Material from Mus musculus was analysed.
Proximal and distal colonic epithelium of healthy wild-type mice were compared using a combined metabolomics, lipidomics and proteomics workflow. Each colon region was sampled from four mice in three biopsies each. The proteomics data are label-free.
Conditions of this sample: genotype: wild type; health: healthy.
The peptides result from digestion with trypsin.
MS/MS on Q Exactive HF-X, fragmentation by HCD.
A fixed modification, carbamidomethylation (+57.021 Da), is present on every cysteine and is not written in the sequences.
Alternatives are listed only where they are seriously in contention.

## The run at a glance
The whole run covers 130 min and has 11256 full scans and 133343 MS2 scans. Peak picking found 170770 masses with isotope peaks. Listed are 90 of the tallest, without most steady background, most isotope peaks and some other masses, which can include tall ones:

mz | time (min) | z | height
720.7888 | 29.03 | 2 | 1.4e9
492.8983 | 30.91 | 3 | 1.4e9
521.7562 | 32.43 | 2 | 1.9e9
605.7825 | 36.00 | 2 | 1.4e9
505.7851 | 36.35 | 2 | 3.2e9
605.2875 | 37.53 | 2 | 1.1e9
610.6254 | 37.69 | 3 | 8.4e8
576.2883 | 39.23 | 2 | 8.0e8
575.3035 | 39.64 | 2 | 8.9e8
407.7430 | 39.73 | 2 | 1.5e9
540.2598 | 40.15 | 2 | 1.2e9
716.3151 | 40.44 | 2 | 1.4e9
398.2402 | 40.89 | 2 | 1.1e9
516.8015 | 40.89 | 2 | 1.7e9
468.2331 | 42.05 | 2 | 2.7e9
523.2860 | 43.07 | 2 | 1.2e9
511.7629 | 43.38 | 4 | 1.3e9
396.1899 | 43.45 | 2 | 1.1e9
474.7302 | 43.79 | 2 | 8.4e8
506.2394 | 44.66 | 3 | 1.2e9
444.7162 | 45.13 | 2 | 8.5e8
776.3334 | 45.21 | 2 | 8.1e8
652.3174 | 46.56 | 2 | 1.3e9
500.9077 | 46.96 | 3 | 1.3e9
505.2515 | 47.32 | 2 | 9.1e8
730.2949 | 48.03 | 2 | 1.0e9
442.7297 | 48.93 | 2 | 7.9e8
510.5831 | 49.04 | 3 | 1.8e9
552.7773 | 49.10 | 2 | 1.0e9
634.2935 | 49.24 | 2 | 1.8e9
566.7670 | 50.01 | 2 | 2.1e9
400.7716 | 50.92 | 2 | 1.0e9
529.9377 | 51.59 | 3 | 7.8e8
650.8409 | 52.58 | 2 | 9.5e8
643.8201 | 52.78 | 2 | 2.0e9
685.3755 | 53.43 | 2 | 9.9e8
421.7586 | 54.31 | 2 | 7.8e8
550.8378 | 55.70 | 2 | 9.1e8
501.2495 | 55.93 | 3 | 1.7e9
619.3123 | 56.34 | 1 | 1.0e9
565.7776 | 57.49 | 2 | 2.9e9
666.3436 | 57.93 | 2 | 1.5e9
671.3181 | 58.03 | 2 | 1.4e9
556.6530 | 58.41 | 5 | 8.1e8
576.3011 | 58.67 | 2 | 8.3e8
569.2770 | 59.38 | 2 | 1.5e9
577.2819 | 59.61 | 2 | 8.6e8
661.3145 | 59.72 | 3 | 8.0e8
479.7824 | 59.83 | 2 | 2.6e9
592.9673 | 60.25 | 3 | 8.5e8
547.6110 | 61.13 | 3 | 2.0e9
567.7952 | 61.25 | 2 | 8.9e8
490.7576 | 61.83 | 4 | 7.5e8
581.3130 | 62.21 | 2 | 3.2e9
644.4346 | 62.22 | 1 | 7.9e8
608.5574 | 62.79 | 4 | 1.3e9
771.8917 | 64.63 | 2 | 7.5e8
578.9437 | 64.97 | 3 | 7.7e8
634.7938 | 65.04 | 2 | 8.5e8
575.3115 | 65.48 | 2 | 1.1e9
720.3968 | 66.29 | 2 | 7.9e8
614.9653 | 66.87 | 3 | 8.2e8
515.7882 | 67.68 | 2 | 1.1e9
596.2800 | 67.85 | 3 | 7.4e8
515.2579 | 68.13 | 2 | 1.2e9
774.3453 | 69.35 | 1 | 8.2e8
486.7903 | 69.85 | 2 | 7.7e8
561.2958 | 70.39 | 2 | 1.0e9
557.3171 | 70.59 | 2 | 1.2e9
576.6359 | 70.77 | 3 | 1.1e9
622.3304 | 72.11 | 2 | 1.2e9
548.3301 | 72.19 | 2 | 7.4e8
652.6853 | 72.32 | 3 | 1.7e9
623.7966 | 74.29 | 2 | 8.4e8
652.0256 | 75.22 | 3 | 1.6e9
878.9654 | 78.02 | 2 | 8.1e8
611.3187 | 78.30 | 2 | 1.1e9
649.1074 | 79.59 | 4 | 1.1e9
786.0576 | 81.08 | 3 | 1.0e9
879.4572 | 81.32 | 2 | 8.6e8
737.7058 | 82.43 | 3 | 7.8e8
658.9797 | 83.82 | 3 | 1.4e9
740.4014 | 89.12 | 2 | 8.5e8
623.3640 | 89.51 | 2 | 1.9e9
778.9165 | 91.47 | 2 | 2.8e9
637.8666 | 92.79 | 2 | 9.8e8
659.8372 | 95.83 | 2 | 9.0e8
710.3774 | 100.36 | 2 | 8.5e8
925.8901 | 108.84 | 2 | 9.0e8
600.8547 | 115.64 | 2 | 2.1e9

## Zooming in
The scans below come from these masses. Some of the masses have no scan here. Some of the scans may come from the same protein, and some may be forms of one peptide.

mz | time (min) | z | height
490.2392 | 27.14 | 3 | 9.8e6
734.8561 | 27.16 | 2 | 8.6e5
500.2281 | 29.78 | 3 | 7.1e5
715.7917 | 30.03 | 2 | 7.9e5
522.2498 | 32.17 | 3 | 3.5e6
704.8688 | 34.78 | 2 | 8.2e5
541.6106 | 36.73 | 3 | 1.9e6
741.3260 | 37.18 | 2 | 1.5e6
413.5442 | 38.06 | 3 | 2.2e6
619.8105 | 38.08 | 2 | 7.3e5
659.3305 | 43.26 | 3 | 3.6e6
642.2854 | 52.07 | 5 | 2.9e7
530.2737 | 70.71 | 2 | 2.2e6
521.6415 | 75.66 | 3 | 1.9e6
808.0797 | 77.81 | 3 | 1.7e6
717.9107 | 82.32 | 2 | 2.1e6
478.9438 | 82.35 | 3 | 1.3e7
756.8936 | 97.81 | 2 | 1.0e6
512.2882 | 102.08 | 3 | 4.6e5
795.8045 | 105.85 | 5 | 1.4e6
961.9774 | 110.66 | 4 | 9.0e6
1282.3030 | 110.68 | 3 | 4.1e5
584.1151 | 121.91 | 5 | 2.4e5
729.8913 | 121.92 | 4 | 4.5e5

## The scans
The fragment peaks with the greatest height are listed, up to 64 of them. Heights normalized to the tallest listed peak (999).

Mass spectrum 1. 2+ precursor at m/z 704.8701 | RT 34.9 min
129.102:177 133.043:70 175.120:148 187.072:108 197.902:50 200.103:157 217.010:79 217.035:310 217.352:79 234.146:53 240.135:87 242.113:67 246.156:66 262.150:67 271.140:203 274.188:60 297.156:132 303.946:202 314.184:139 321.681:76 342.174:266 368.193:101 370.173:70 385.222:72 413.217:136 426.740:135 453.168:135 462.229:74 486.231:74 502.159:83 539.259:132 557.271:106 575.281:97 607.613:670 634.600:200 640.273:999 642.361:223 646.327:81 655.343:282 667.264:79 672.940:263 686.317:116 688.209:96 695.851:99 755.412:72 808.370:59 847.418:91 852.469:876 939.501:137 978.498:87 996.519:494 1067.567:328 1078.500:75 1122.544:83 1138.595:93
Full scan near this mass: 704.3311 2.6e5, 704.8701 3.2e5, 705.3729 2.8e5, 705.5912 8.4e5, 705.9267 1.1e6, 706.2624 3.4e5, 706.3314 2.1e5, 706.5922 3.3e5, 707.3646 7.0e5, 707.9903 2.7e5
Peptide call: GAAAAAGSPGPGVQAAR, high, 99%
From: Forkhead box protein D2 (Foxd2, O35392)
Identified fragments: y1 at 175.120; b3 at 200.103; GSP internal at 242.113; y2 at 246.156; b4 at 271.140; a5 at 314.184; b5 at 342.174; a6 at 385.222; b6 at 413.217; y9 2+ at 426.740; b8-H2O at 539.259; b8 at 557.271; p-H2O 2+ at 695.851; y8 at 755.412; b12-H2O at 847.418; y9 at 852.469; y10 at 939.501; y11-H2O at 978.498; y11 at 996.519; y12 at 1067.567; y13 at 1138.595

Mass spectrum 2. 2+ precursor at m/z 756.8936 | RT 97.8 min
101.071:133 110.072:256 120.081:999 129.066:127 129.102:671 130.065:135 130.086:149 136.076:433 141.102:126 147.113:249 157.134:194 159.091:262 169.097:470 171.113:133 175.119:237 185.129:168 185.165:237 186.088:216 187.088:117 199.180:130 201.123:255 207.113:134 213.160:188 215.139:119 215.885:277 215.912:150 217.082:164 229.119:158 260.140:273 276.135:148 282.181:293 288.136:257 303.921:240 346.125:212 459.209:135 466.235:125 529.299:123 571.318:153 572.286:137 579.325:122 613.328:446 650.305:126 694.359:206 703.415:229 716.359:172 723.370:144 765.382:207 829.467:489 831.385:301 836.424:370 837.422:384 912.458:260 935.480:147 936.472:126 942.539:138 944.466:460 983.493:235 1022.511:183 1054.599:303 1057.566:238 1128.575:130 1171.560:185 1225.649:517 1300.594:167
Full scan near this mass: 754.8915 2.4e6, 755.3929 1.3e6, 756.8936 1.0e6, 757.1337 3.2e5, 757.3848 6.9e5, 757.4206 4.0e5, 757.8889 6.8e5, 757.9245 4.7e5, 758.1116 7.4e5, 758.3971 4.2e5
Peptide call: TWPAIIDTDDLPR, fairly high, 90%
From: Disco-interacting protein 2 homolog B (Dip2b, Q3UH60)
Identified fragments: immonium W at 159.091; y1 at 175.119; a2 at 260.140; PAI internal at 282.181; b2 at 288.136; y11 2+ at 613.328; y6 at 716.359; y7 at 831.385; y8 at 944.466; y9 at 1057.566; y10 at 1128.575; y11 at 1225.649

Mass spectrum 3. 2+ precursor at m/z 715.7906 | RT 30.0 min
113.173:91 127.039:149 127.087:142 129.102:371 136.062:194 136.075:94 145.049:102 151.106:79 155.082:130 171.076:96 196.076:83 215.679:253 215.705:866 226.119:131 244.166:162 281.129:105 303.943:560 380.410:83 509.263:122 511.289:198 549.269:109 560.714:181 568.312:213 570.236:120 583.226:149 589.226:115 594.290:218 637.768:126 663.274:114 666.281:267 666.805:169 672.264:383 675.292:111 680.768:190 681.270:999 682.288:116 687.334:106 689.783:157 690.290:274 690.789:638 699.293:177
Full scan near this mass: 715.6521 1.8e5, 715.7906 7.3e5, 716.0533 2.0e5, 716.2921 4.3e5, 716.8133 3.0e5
Peptide call: unknown

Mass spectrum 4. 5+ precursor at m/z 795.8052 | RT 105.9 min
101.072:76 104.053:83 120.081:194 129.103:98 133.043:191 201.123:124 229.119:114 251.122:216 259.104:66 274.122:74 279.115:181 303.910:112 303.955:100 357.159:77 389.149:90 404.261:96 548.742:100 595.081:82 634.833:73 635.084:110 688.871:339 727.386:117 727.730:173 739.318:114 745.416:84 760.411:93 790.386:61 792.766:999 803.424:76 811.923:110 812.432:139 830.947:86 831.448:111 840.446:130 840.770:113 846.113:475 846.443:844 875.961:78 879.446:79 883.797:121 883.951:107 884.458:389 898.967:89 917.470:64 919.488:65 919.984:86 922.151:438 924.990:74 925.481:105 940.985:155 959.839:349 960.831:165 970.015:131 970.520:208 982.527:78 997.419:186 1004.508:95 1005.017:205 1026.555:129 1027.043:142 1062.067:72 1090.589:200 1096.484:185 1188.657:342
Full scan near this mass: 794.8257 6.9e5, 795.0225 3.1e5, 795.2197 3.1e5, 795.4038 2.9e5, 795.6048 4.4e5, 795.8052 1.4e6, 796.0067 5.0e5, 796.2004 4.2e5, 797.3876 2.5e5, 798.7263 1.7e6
Peptide call: MFMSELSGNVIDICPVGALTSKPYAFTARPWETRK selected as M+2, high, 99%
From: NADH-ubiquinone oxidoreductase 75 kDa subunit, mitochondrial (Ndufs1, Q91VD9)
Identified fragments: immonium M at 104.053; immonium F at 120.081; y1-H2O at 129.103; immonium C(cam) at 133.043; LS internal at 201.123; ID internal at 229.119; a2 at 251.122; SGN internal at 259.104; IC internal at 274.122; b2 at 279.115; CPV internal at 357.159; DIC internal at 389.149; y3 at 404.261; y19 3+ at 727.386; b6 at 739.318; y20 3+ at 760.411; y21 3+ at 792.766; y13-NH3 2+ at 803.424; y13 2+ at 811.923; y22 3+ at 846.113; y22 3+ isotope at 846.443; y14 2+ at 875.961; y23 3+ at 883.797; y15 2+ at 919.488; y15 2+ isotope at 919.984; y24 3+ at 922.151; y25 3+ at 959.839; y16 2+ at 970.015; y16 2+ isotope at 970.520; b9 at 997.419; y17 2+ at 1026.555; y18 2+ at 1062.067; y19 2+ at 1090.589; b10 at 1096.484; y21 2+ at 1188.657

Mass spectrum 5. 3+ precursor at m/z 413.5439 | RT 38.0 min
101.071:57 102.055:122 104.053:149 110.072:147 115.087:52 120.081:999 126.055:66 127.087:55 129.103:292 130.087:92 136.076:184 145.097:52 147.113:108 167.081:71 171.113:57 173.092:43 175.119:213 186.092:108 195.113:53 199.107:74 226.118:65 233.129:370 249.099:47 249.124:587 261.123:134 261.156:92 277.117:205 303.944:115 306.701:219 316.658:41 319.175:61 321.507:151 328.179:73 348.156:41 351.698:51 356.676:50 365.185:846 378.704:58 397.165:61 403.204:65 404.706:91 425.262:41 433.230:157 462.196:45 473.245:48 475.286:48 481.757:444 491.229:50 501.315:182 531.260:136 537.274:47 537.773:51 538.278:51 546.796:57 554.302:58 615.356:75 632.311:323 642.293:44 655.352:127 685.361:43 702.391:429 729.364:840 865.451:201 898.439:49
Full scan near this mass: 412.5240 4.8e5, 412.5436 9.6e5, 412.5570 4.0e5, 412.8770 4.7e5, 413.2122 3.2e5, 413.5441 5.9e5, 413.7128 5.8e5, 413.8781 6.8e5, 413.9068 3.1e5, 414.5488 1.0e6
Peptide call: FEPYSNPTKR, high, 99%
From: Heterogeneous nuclear ribonucleoprotein M (Hnrnpm, Q9D0E1)
Identified fragments: immonium E at 102.055; immonium F at 120.081; immonium Y at 136.076; y1 at 175.119; a2 at 249.124; b2 at 277.117; y8 3+ at 321.507; PYS internal at 348.156; y6 2+ at 351.698; y7 2+ at 433.230; PYSN internal at 462.196; y8-NH3 2+ at 473.245; y8 2+ at 481.757; y4 at 501.315; y9-H2O 2+ at 537.274; y9-H2O 2+ isotope at 537.773; y9-H2O 2+ 2nd isotope at 538.278; y5 at 615.356; y6-NH3 at 685.361; y6 at 702.391; y7 at 865.451

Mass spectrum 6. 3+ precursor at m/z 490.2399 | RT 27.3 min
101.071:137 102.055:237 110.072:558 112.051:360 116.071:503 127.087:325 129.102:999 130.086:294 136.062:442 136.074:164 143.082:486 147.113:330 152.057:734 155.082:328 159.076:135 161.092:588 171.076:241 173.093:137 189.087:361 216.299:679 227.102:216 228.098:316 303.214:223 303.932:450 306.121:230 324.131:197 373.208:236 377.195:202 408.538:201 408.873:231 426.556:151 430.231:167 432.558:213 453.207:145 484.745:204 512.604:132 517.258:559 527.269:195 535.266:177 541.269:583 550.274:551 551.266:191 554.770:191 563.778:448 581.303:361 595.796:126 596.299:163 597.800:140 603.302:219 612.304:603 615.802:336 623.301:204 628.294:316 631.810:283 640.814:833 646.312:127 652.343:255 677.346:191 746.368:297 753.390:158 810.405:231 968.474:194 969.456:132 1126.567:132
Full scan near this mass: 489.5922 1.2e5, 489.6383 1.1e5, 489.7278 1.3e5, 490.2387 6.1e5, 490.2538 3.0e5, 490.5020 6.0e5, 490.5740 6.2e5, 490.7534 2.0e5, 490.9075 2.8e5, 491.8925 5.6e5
Peptide call: STGPGTGTGTAYDRK, high, 99%
From: Claudin-3 (Cldn3, Q9Z0G9)
Identified fragments: y1-H2O at 129.102; y1-NH3 at 130.086; immonium Y at 136.074; y1 at 147.113; a2 at 161.092; b2-H2O at 171.076; b2 at 189.087; b3-H2O at 228.098; y2 at 303.214; y6 2+ at 377.195; y12 3+ at 408.538; y12 3+ isotope at 408.873; y9 2+ at 484.745; y10 2+ at 535.266; y11-H2O 2+ at 554.770; y11 2+ at 563.778; y4 at 581.303; y12-H2O 2+ at 603.302; y12 2+ at 612.304; y13-H2O 2+ at 631.810; y13 2+ at 640.814; y5 at 652.343; y6 at 753.390; y7 at 810.405; y9 at 968.474
Looks chimeric with: EGHVAQSRPHITQSGPEK/4 at m/z 490.25, with b3 at 324.131; y3 at 373.208; y4 at 430.231; y5 at 517.258; y7 at 746.368

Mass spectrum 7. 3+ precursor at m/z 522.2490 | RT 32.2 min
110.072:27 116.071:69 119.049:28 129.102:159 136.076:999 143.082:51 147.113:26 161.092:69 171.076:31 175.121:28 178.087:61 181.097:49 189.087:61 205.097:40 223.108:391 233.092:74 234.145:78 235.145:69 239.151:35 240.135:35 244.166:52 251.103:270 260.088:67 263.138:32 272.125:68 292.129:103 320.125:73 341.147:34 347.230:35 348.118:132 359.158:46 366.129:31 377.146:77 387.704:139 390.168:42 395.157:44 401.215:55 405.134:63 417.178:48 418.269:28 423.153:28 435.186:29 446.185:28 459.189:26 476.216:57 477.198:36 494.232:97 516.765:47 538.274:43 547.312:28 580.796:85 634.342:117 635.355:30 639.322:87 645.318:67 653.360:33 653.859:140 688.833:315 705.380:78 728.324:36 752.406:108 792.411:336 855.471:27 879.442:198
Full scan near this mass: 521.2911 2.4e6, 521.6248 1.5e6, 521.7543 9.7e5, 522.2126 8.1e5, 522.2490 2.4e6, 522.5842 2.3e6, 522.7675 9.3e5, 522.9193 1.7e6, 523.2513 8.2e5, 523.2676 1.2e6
Peptide call: STSEQGREPVTMSR, fairly high, 90%
From: CTTNBP2 N-terminal-like protein (Cttnbp2nl, Q99LJ0)
Identified fragments: a2 at 161.092; b2-H2O at 171.076; y1 at 175.121; b2 at 189.087; y9 2+ at 516.765; y10 2+ at 580.796; y11 2+ at 645.318; y12 2+ at 688.833
Looks chimeric with: YSSASEAISK/2 at m/z 521.76, with y1 at 147.113; y2 at 234.145; b2 at 251.103; y3 at 347.230; y4 at 418.269; y5 at 547.312; y6 at 634.342; y7 at 705.380; y8 at 792.411; y9 at 879.442

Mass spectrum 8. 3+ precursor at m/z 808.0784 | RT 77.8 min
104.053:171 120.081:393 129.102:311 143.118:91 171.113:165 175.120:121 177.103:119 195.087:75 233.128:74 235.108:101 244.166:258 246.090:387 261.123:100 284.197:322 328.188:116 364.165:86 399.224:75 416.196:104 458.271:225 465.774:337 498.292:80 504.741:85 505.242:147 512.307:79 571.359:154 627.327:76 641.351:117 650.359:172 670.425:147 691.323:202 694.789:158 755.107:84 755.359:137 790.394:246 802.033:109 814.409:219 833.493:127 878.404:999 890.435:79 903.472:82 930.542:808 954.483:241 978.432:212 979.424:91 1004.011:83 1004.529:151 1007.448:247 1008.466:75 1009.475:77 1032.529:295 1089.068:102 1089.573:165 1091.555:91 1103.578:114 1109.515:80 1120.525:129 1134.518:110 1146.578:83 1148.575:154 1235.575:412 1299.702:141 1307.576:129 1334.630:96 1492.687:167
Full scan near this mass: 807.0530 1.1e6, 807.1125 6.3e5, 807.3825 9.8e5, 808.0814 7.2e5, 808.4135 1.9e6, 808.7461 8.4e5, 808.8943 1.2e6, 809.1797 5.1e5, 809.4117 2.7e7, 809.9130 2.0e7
Peptide call: no peptide assigned

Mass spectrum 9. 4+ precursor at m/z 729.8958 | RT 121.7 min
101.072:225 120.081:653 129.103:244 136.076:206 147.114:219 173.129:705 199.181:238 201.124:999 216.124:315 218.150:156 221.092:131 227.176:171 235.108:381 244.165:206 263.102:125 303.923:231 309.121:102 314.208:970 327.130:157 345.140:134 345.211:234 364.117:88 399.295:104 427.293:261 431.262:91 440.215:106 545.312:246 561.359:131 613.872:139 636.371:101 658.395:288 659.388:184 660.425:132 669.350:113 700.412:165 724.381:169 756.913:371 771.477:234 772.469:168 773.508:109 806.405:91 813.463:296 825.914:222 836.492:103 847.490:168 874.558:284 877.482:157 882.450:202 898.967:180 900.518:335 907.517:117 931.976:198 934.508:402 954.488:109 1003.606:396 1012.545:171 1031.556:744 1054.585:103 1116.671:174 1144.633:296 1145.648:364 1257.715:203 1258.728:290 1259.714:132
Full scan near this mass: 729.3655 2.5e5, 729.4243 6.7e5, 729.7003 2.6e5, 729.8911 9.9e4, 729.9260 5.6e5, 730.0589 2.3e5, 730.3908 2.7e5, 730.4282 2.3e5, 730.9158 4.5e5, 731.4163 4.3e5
Peptide call: KRGIHCAIDASQTPDIVFASILAAFSK, fairly high, 90%
From: Adenylate kinase 2, mitochondrial (Ak2, Q9WTP6)
Identified fragments: immonium Q at 101.072; immonium F at 120.081; y1-H2O at 129.103; y1 at 147.114; y6 at 636.371; b12 2+ at 669.350; b7-NH3 at 806.405; b15 2+ at 825.914; y8 at 836.492; b16 2+ at 882.450; y9 at 907.517; b17 2+ at 931.976; y10 at 1054.585
Looks chimeric with: TVLIMELINNVAK/2 at m/z 729.42, with b2 at 201.124; y2 at 218.150; b3 at 314.208; b4 at 427.293; y4 at 431.262; y6 at 658.395; y7 at 771.477; y8 at 900.518; y9 at 1031.556

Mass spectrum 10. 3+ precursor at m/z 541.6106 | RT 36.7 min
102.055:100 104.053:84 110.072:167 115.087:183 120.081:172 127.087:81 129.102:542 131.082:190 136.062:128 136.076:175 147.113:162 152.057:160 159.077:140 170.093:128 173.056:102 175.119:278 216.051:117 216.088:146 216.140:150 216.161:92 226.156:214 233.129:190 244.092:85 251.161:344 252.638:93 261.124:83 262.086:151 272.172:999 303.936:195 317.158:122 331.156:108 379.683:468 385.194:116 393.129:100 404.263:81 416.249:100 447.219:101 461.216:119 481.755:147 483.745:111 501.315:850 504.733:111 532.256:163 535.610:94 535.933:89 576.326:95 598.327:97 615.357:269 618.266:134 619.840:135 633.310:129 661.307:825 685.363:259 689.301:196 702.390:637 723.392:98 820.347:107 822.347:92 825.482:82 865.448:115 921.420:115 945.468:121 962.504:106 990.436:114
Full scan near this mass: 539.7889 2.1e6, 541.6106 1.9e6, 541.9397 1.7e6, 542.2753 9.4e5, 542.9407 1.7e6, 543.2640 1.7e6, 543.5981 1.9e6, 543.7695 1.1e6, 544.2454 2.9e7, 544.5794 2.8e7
Relative to scan 5, this peptide measures about 384.20 Da heavier. Shared peaks include scan 5's y1, y4, y5, y6, y7 and y8 2+. Moved by the same mass: scan 5's b2 to 661.307 (b6 here).
Peptide call: GGNRFEPYSNPTKR, fairly high, 90%
From: Heterogeneous nuclear ribonucleoprotein M (Hnrnpm, Q9D0E1)
Identified fragments: immonium E at 102.055; immonium F at 120.081; immonium Y at 136.076; y1 at 175.119; PY-CO internal at 233.129; y4 2+ at 251.161; PY internal at 261.124; b6 2+ at 331.156; b7 2+ at 379.683; b4 at 385.194; y3 at 404.263; b8 2+ at 461.216; y8 2+ at 481.755; y4 at 501.315; b9 2+ at 504.733; b5 at 532.256; p-NH3 3+ at 535.933; y5-NH3 at 598.327; y5 at 615.357; a6 at 633.310; b6 at 661.307; y6-NH3 at 685.363; y6 at 702.390; y7 at 865.448; b8 at 921.420; y8-NH3 at 945.468; y8 at 962.504; b9-H2O at 990.436
Looks chimeric with: NM(+15.99)MAACDPR/2 at m/z 541.22, with b2 at 262.086; y2 at 272.172; b3 at 393.129; y5 at 618.266; y6 at 689.301; y7 at 820.347

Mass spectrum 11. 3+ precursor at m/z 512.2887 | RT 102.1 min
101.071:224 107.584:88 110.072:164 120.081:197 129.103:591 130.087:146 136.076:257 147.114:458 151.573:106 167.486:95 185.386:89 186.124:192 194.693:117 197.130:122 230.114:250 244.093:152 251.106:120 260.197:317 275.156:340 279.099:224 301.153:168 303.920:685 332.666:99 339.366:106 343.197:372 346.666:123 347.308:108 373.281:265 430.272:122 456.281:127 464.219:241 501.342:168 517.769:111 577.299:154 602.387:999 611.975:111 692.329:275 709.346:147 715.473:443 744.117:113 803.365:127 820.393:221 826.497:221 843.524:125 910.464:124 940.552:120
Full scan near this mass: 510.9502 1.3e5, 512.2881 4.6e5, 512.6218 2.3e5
Peptide call: GKDYLDQLTQILK, high, 99%
From: Mitogen-activated protein kinase 13 (Mapk13, Q9Z1B7)
Identified fragments: immonium Q at 101.071; y1-H2O at 129.103; y1-NH3 at 130.087; immonium Y at 136.076; y1 at 147.114; b2 at 186.124; TQ internal at 230.114; DQ internal at 244.093; DY-CO internal at 251.106; y2 at 260.197; DY internal at 279.099; b3 at 301.153; QLT internal at 343.197; b6 2+ at 346.666; y3 at 373.281; LTQI internal at 456.281; b4 at 464.219; y4 at 501.342; b9 2+ at 517.769; b5 at 577.299; y5 at 602.387; b6 at 692.329; y6 at 715.473; b7-NH3 at 803.365; b7 at 820.393; y7-NH3 at 826.497; y7 at 843.524; y8-H2O at 940.552

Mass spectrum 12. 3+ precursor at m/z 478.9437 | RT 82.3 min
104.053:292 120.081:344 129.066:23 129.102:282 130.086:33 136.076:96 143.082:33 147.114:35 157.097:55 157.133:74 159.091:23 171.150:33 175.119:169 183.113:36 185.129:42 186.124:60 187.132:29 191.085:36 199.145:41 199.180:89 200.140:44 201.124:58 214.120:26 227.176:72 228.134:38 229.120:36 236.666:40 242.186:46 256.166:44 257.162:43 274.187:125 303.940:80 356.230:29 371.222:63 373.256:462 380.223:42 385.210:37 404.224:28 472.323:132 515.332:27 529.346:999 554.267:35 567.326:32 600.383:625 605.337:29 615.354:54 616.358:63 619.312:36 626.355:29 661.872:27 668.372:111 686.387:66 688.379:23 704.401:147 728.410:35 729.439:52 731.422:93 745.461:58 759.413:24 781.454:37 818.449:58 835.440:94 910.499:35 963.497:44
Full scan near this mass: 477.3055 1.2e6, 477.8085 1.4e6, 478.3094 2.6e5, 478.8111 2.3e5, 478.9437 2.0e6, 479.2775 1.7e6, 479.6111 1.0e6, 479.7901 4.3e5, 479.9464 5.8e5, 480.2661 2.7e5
Peptide call: LKEVFSMAGVVVR, high, 98%
From: Heterogeneous nuclear ribonucleoprotein M (Hnrnpm, Q9D0E1)
Identified fragments: immonium M at 104.053; immonium F at 120.081; AG internal at 129.066; GV-CO internal at 129.102; GV internal at 157.097; VV-CO internal at 171.150; y1 at 175.119; y3 2+ at 187.132; VV internal at 199.145; EV-CO internal at 201.124; AGV internal at 228.134; EV internal at 229.120; y4 2+ at 236.666; b2 at 242.186; GVV internal at 256.166; y2-NH3 at 257.162; y2 at 274.187; y3-NH3 at 356.230; y3 at 373.256; y4 at 472.323; y5 at 529.346; y6 at 600.383; b6-H2O at 686.387; b6 at 704.401; y7 at 731.422; y8 at 818.449; b7 at 835.440; b9 at 963.497
Looks chimeric with: LALDIEITTYRK/3 at m/z 479.28, with y1 at 147.114; b2 at 185.129; y4 at 567.326; y5 at 668.372; y6 at 781.454; y7 at 910.499

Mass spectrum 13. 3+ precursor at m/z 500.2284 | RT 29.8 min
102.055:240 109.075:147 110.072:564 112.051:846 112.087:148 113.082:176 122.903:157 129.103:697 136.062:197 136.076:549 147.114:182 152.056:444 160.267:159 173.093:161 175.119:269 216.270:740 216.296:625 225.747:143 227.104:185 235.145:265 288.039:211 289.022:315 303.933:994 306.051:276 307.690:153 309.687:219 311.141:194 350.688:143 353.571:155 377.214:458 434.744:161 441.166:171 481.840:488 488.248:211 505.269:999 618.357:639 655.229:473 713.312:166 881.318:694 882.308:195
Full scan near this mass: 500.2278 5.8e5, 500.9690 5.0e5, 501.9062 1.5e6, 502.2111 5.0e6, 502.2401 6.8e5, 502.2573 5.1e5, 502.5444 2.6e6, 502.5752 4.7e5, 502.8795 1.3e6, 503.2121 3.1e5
Peptide call: ANGHCDPEIQTTR, fairly high, 90%
From: CTTNBP2 N-terminal-like protein (Cttnbp2nl, Q99LJ0)
Identified fragments: immonium E at 102.055; immonium H at 110.072; immonium R-NH3 at 112.087; y1 at 175.119; y5 2+ at 309.687; y3 at 377.214; b8 2+ at 441.166; y4-NH3 at 488.248; y4 at 505.269; y5 at 618.357; b6 at 655.229; b8 at 881.318

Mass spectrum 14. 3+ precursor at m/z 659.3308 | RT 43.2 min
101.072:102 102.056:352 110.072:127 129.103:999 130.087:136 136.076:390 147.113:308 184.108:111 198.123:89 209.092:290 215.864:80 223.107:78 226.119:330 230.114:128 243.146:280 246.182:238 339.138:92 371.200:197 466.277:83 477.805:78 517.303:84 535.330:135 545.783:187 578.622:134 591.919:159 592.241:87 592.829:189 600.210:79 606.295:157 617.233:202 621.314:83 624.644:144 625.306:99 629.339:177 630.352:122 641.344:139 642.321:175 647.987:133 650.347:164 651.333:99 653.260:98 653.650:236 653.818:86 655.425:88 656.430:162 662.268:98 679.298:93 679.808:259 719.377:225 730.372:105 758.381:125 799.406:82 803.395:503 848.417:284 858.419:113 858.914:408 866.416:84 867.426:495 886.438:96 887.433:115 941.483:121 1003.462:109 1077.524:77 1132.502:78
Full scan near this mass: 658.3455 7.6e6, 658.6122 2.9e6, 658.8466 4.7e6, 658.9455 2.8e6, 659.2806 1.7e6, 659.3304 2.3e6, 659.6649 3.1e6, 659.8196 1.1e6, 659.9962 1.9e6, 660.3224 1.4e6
Peptide call: NKQGLETDNKELACEVK, high, 99%
From: Myosin-10 (Myh10, Q61879)
Identified fragments: immonium Q at 101.072; immonium E at 102.056; y1-H2O at 129.103; y1-NH3 at 130.087; y1 at 147.113; b2-NH3 at 226.119; b2 at 243.146; y2 at 246.182; b3 at 371.200; y9 2+ at 545.783; y15 3+ at 578.622; y5 at 606.295; y16 3+ at 621.314; p-NH3 3+ at 653.650; y11 2+ at 653.818; y6 at 719.377; y14 2+ at 803.395; y7 at 848.417; y15-H2O 2+ at 858.419; y15-NH3 2+ at 858.914; y15 2+ at 867.426; b8 at 886.438
Looks chimeric with: SNHYDPEEDEEYYRK/3 at m/z 658.61, with y3 at 466.277; b5 at 617.233; y4 at 629.339; y5 at 758.381; y6 at 887.433

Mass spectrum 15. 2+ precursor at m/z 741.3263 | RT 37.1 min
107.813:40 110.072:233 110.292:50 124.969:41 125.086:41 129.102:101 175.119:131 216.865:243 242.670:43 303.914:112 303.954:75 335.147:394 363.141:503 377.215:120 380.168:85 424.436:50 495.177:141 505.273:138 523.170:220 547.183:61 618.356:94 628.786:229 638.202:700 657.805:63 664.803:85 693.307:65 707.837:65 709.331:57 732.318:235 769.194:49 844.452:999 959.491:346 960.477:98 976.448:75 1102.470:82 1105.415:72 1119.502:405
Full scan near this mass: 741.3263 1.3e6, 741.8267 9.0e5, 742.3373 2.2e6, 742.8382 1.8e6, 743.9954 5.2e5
Compared with scan 13, the neutral mass is about 17.03 Da lighter. The peaks in common include scan 13's y1, y3, y4 and y5. Moved by the same mass: scan 13's b6 to 638.202.
Peptide call: AN(-17.03)GHCDPEIQTTR, medium, 70%; else something unlisted, very low, 30%
From: CTTNBP2 N-terminal-like protein (Cttnbp2nl, Q99LJ0), if the peptide is right
Identified fragments: immonium H at 110.072; y1 at 175.119; a4 at 335.147; b4 at 363.141; y3 at 377.215; a5 at 495.177; y4 at 505.273; b5 at 523.170; y5 at 618.356; y10 2+ at 628.786; b6 at 638.202; p-H2O 2+ at 732.318; y7 at 844.452; y8 at 959.491; y9-NH3 at 1102.470; y9 at 1119.502

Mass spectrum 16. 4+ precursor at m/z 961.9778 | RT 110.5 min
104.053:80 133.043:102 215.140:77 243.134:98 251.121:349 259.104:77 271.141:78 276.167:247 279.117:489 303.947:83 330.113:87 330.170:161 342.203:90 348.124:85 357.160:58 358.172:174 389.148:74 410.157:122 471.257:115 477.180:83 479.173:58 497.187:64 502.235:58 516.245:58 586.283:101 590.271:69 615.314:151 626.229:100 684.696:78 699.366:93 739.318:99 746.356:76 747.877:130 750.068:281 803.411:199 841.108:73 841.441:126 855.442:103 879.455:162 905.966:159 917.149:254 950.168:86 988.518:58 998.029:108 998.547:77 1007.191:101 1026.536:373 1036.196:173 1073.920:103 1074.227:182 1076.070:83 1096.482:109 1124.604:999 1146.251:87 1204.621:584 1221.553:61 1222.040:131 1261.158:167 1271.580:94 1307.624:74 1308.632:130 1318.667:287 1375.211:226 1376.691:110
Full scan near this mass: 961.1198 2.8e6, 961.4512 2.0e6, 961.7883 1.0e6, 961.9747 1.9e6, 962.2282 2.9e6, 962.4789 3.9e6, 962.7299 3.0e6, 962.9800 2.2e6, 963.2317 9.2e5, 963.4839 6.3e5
Peptide call: MFMSELSGNVIDICPVGALTSKPYAFTARPWETR, high, 99%
From: NADH-ubiquinone oxidoreductase 75 kDa subunit, mitochondrial (Ndufs1, Q91VD9)
Identified fragments: immonium M at 104.053; immonium C(cam) at 133.043; LT internal at 215.140; EL internal at 243.134; a2 at 251.121; SGN internal at 259.104; GNV internal at 271.141; y2 at 276.167; b2 at 279.117; MSE-H2O internal at 330.113; IDI internal at 342.203; MSE internal at 348.124; CPV internal at 357.160; SGNV internal at 358.172; DIC internal at 389.148; b3 at 410.157; b4-H2O at 479.173; b4 at 497.187; IDIC internal at 502.235; b5 at 626.229; y18 3+ at 684.696; b6 at 739.318; y12 2+ at 747.877; y20 3+ at 750.068; y21 3+ at 803.411; y22 3+ at 841.108; y22 3+ isotope at 841.441; y14 2+ at 855.442; y23 3+ at 879.455; y15 2+ at 905.966; y24 3+ at 917.149; y25 3+ at 950.168; y17 2+ at 998.029; y27 3+ at 1007.191; y18 2+ at 1026.536; y28 3+ at 1036.196; y19 2+ at 1076.070; b10 at 1096.482; y20 2+ at 1124.604; y21 2+ at 1204.621; y22 2+ at 1261.158; y23 2+ at 1318.667; y24 2+ at 1375.211

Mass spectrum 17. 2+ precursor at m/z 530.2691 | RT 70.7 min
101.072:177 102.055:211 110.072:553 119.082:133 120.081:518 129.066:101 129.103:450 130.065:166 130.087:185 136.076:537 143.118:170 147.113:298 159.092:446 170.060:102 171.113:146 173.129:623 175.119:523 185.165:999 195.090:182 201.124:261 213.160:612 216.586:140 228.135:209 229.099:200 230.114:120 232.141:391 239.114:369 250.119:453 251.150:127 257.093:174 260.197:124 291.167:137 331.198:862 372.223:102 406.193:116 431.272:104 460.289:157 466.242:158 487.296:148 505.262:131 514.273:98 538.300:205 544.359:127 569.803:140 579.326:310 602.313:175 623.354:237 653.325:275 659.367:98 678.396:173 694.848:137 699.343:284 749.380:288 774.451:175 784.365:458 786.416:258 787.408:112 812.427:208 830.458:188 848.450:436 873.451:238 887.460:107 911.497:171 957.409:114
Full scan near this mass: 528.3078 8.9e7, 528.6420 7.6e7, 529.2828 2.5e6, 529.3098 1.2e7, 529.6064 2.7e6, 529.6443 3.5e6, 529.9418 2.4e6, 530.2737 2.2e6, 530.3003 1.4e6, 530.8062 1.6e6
Peptide call: WSYYAITR, high, 99%
From: Arginine/serine-rich protein 1 (Rsrp1, Q3UC65)
Identified fragments: immonium Y at 136.076; immonium W at 159.092; y1 at 175.119; y3-NH3 at 372.223; y4 at 460.289; y5 at 623.354; b6 at 784.365; y6 at 786.416; y7 at 873.451

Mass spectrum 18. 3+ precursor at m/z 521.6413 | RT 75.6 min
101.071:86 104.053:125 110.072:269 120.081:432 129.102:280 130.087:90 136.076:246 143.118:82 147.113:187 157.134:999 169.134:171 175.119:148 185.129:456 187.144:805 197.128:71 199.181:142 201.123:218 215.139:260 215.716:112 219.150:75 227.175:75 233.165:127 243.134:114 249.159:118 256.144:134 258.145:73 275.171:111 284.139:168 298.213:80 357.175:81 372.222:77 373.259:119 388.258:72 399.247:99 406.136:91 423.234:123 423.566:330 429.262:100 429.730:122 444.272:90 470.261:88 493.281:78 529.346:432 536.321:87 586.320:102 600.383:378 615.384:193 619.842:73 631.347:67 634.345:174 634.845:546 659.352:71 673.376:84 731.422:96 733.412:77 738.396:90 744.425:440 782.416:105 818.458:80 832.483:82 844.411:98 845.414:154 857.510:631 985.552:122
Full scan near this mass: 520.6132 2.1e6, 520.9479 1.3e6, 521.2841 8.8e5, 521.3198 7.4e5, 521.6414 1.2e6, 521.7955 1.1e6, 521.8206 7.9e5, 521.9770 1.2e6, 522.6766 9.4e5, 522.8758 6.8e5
Compared with scan 12, this peptide measures about 128.09 Da heavier. Shared peaks include scan 12's y1, y3, y5, y6, y7 and y8.
Peptide call: KLKEVFSMAGVVVR, fairly high, 90%
From: Heterogeneous nuclear ribonucleoprotein M (Hnrnpm, Q9D0E1)
Identified fragments: immonium M at 104.053; immonium F at 120.081; y1 at 175.119; y3 at 373.259; y5 at 529.346; y6 at 600.383; y7 at 731.422; y8 at 818.458

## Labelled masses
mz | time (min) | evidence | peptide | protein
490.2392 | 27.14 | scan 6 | STGPGTGTGTAYDRK | Cldn3
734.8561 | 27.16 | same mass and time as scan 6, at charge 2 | STGPGTGTGTAYDRK | Cldn3
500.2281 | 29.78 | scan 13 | ANGHCDPEIQTTR | Cttnbp2nl
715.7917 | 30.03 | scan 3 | no label | -
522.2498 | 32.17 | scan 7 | STSEQGREPVTMSR | Cttnbp2nl
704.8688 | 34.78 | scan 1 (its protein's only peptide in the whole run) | GAAAAAGSPGPGVQAAR | Foxd2 (rests on one peptide)
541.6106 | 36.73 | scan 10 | GGNRFEPYSNPTKR | Hnrnpm
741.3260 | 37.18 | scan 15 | AN(-17.03)GHCDPEIQTTR (uncertain) | Cttnbp2nl, if the peptide is right
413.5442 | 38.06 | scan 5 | FEPYSNPTKR | Hnrnpm
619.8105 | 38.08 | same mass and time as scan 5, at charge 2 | FEPYSNPTKR | Hnrnpm
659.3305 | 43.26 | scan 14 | NKQGLETDNKELACEVK | Myh10
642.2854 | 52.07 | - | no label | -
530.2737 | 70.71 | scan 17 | WSYYAITR | Rsrp1
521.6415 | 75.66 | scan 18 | KLKEVFSMAGVVVR | Hnrnpm
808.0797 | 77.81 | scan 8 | no label | -
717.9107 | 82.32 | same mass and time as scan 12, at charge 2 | LKEVFSMAGVVVR | Hnrnpm
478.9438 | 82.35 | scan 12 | LKEVFSMAGVVVR | Hnrnpm
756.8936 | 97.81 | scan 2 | TWPAIIDTDDLPR | Dip2b
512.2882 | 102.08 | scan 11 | GKDYLDQLTQILK | Mapk13
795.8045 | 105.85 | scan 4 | MFMSELSGNVIDICPVGALTSKPYAFTARPWETRK selected as M+2 | Ndufs1
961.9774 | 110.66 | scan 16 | MFMSELSGNVIDICPVGALTSKPYAFTARPWETR | Ndufs1
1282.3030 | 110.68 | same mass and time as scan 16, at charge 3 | MFMSELSGNVIDICPVGALTSKPYAFTARPWETR | Ndufs1
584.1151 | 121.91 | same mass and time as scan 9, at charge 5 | KRGIHCAIDASQTPDIVFASILAAFSK | Ak2
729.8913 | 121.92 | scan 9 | KRGIHCAIDASQTPDIVFASILAAFSK | Ak2

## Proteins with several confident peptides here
- Scans 4 and 16: 2 peptides of NADH-ubiquinone oxidoreductase 75 kDa subunit, mitochondrial (Ndufs1, Q91VD9). These scans cover residues 213-247 of its 727 residues.
- Scans 5, 10, 12 and 18: 4 peptides of Heterogeneous nuclear ribonucleoprotein M (Hnrnpm, Q9D0E1). These scans cover residues 56-69 and 218-231 of its 729 residues.
- Scans 7 and 13: 2 peptides of CTTNBP2 N-terminal-like protein (Cttnbp2nl, Q99LJ0). These scans cover residues 285-298 and 348-360 of its 638 residues. Scan 15 may belong here too.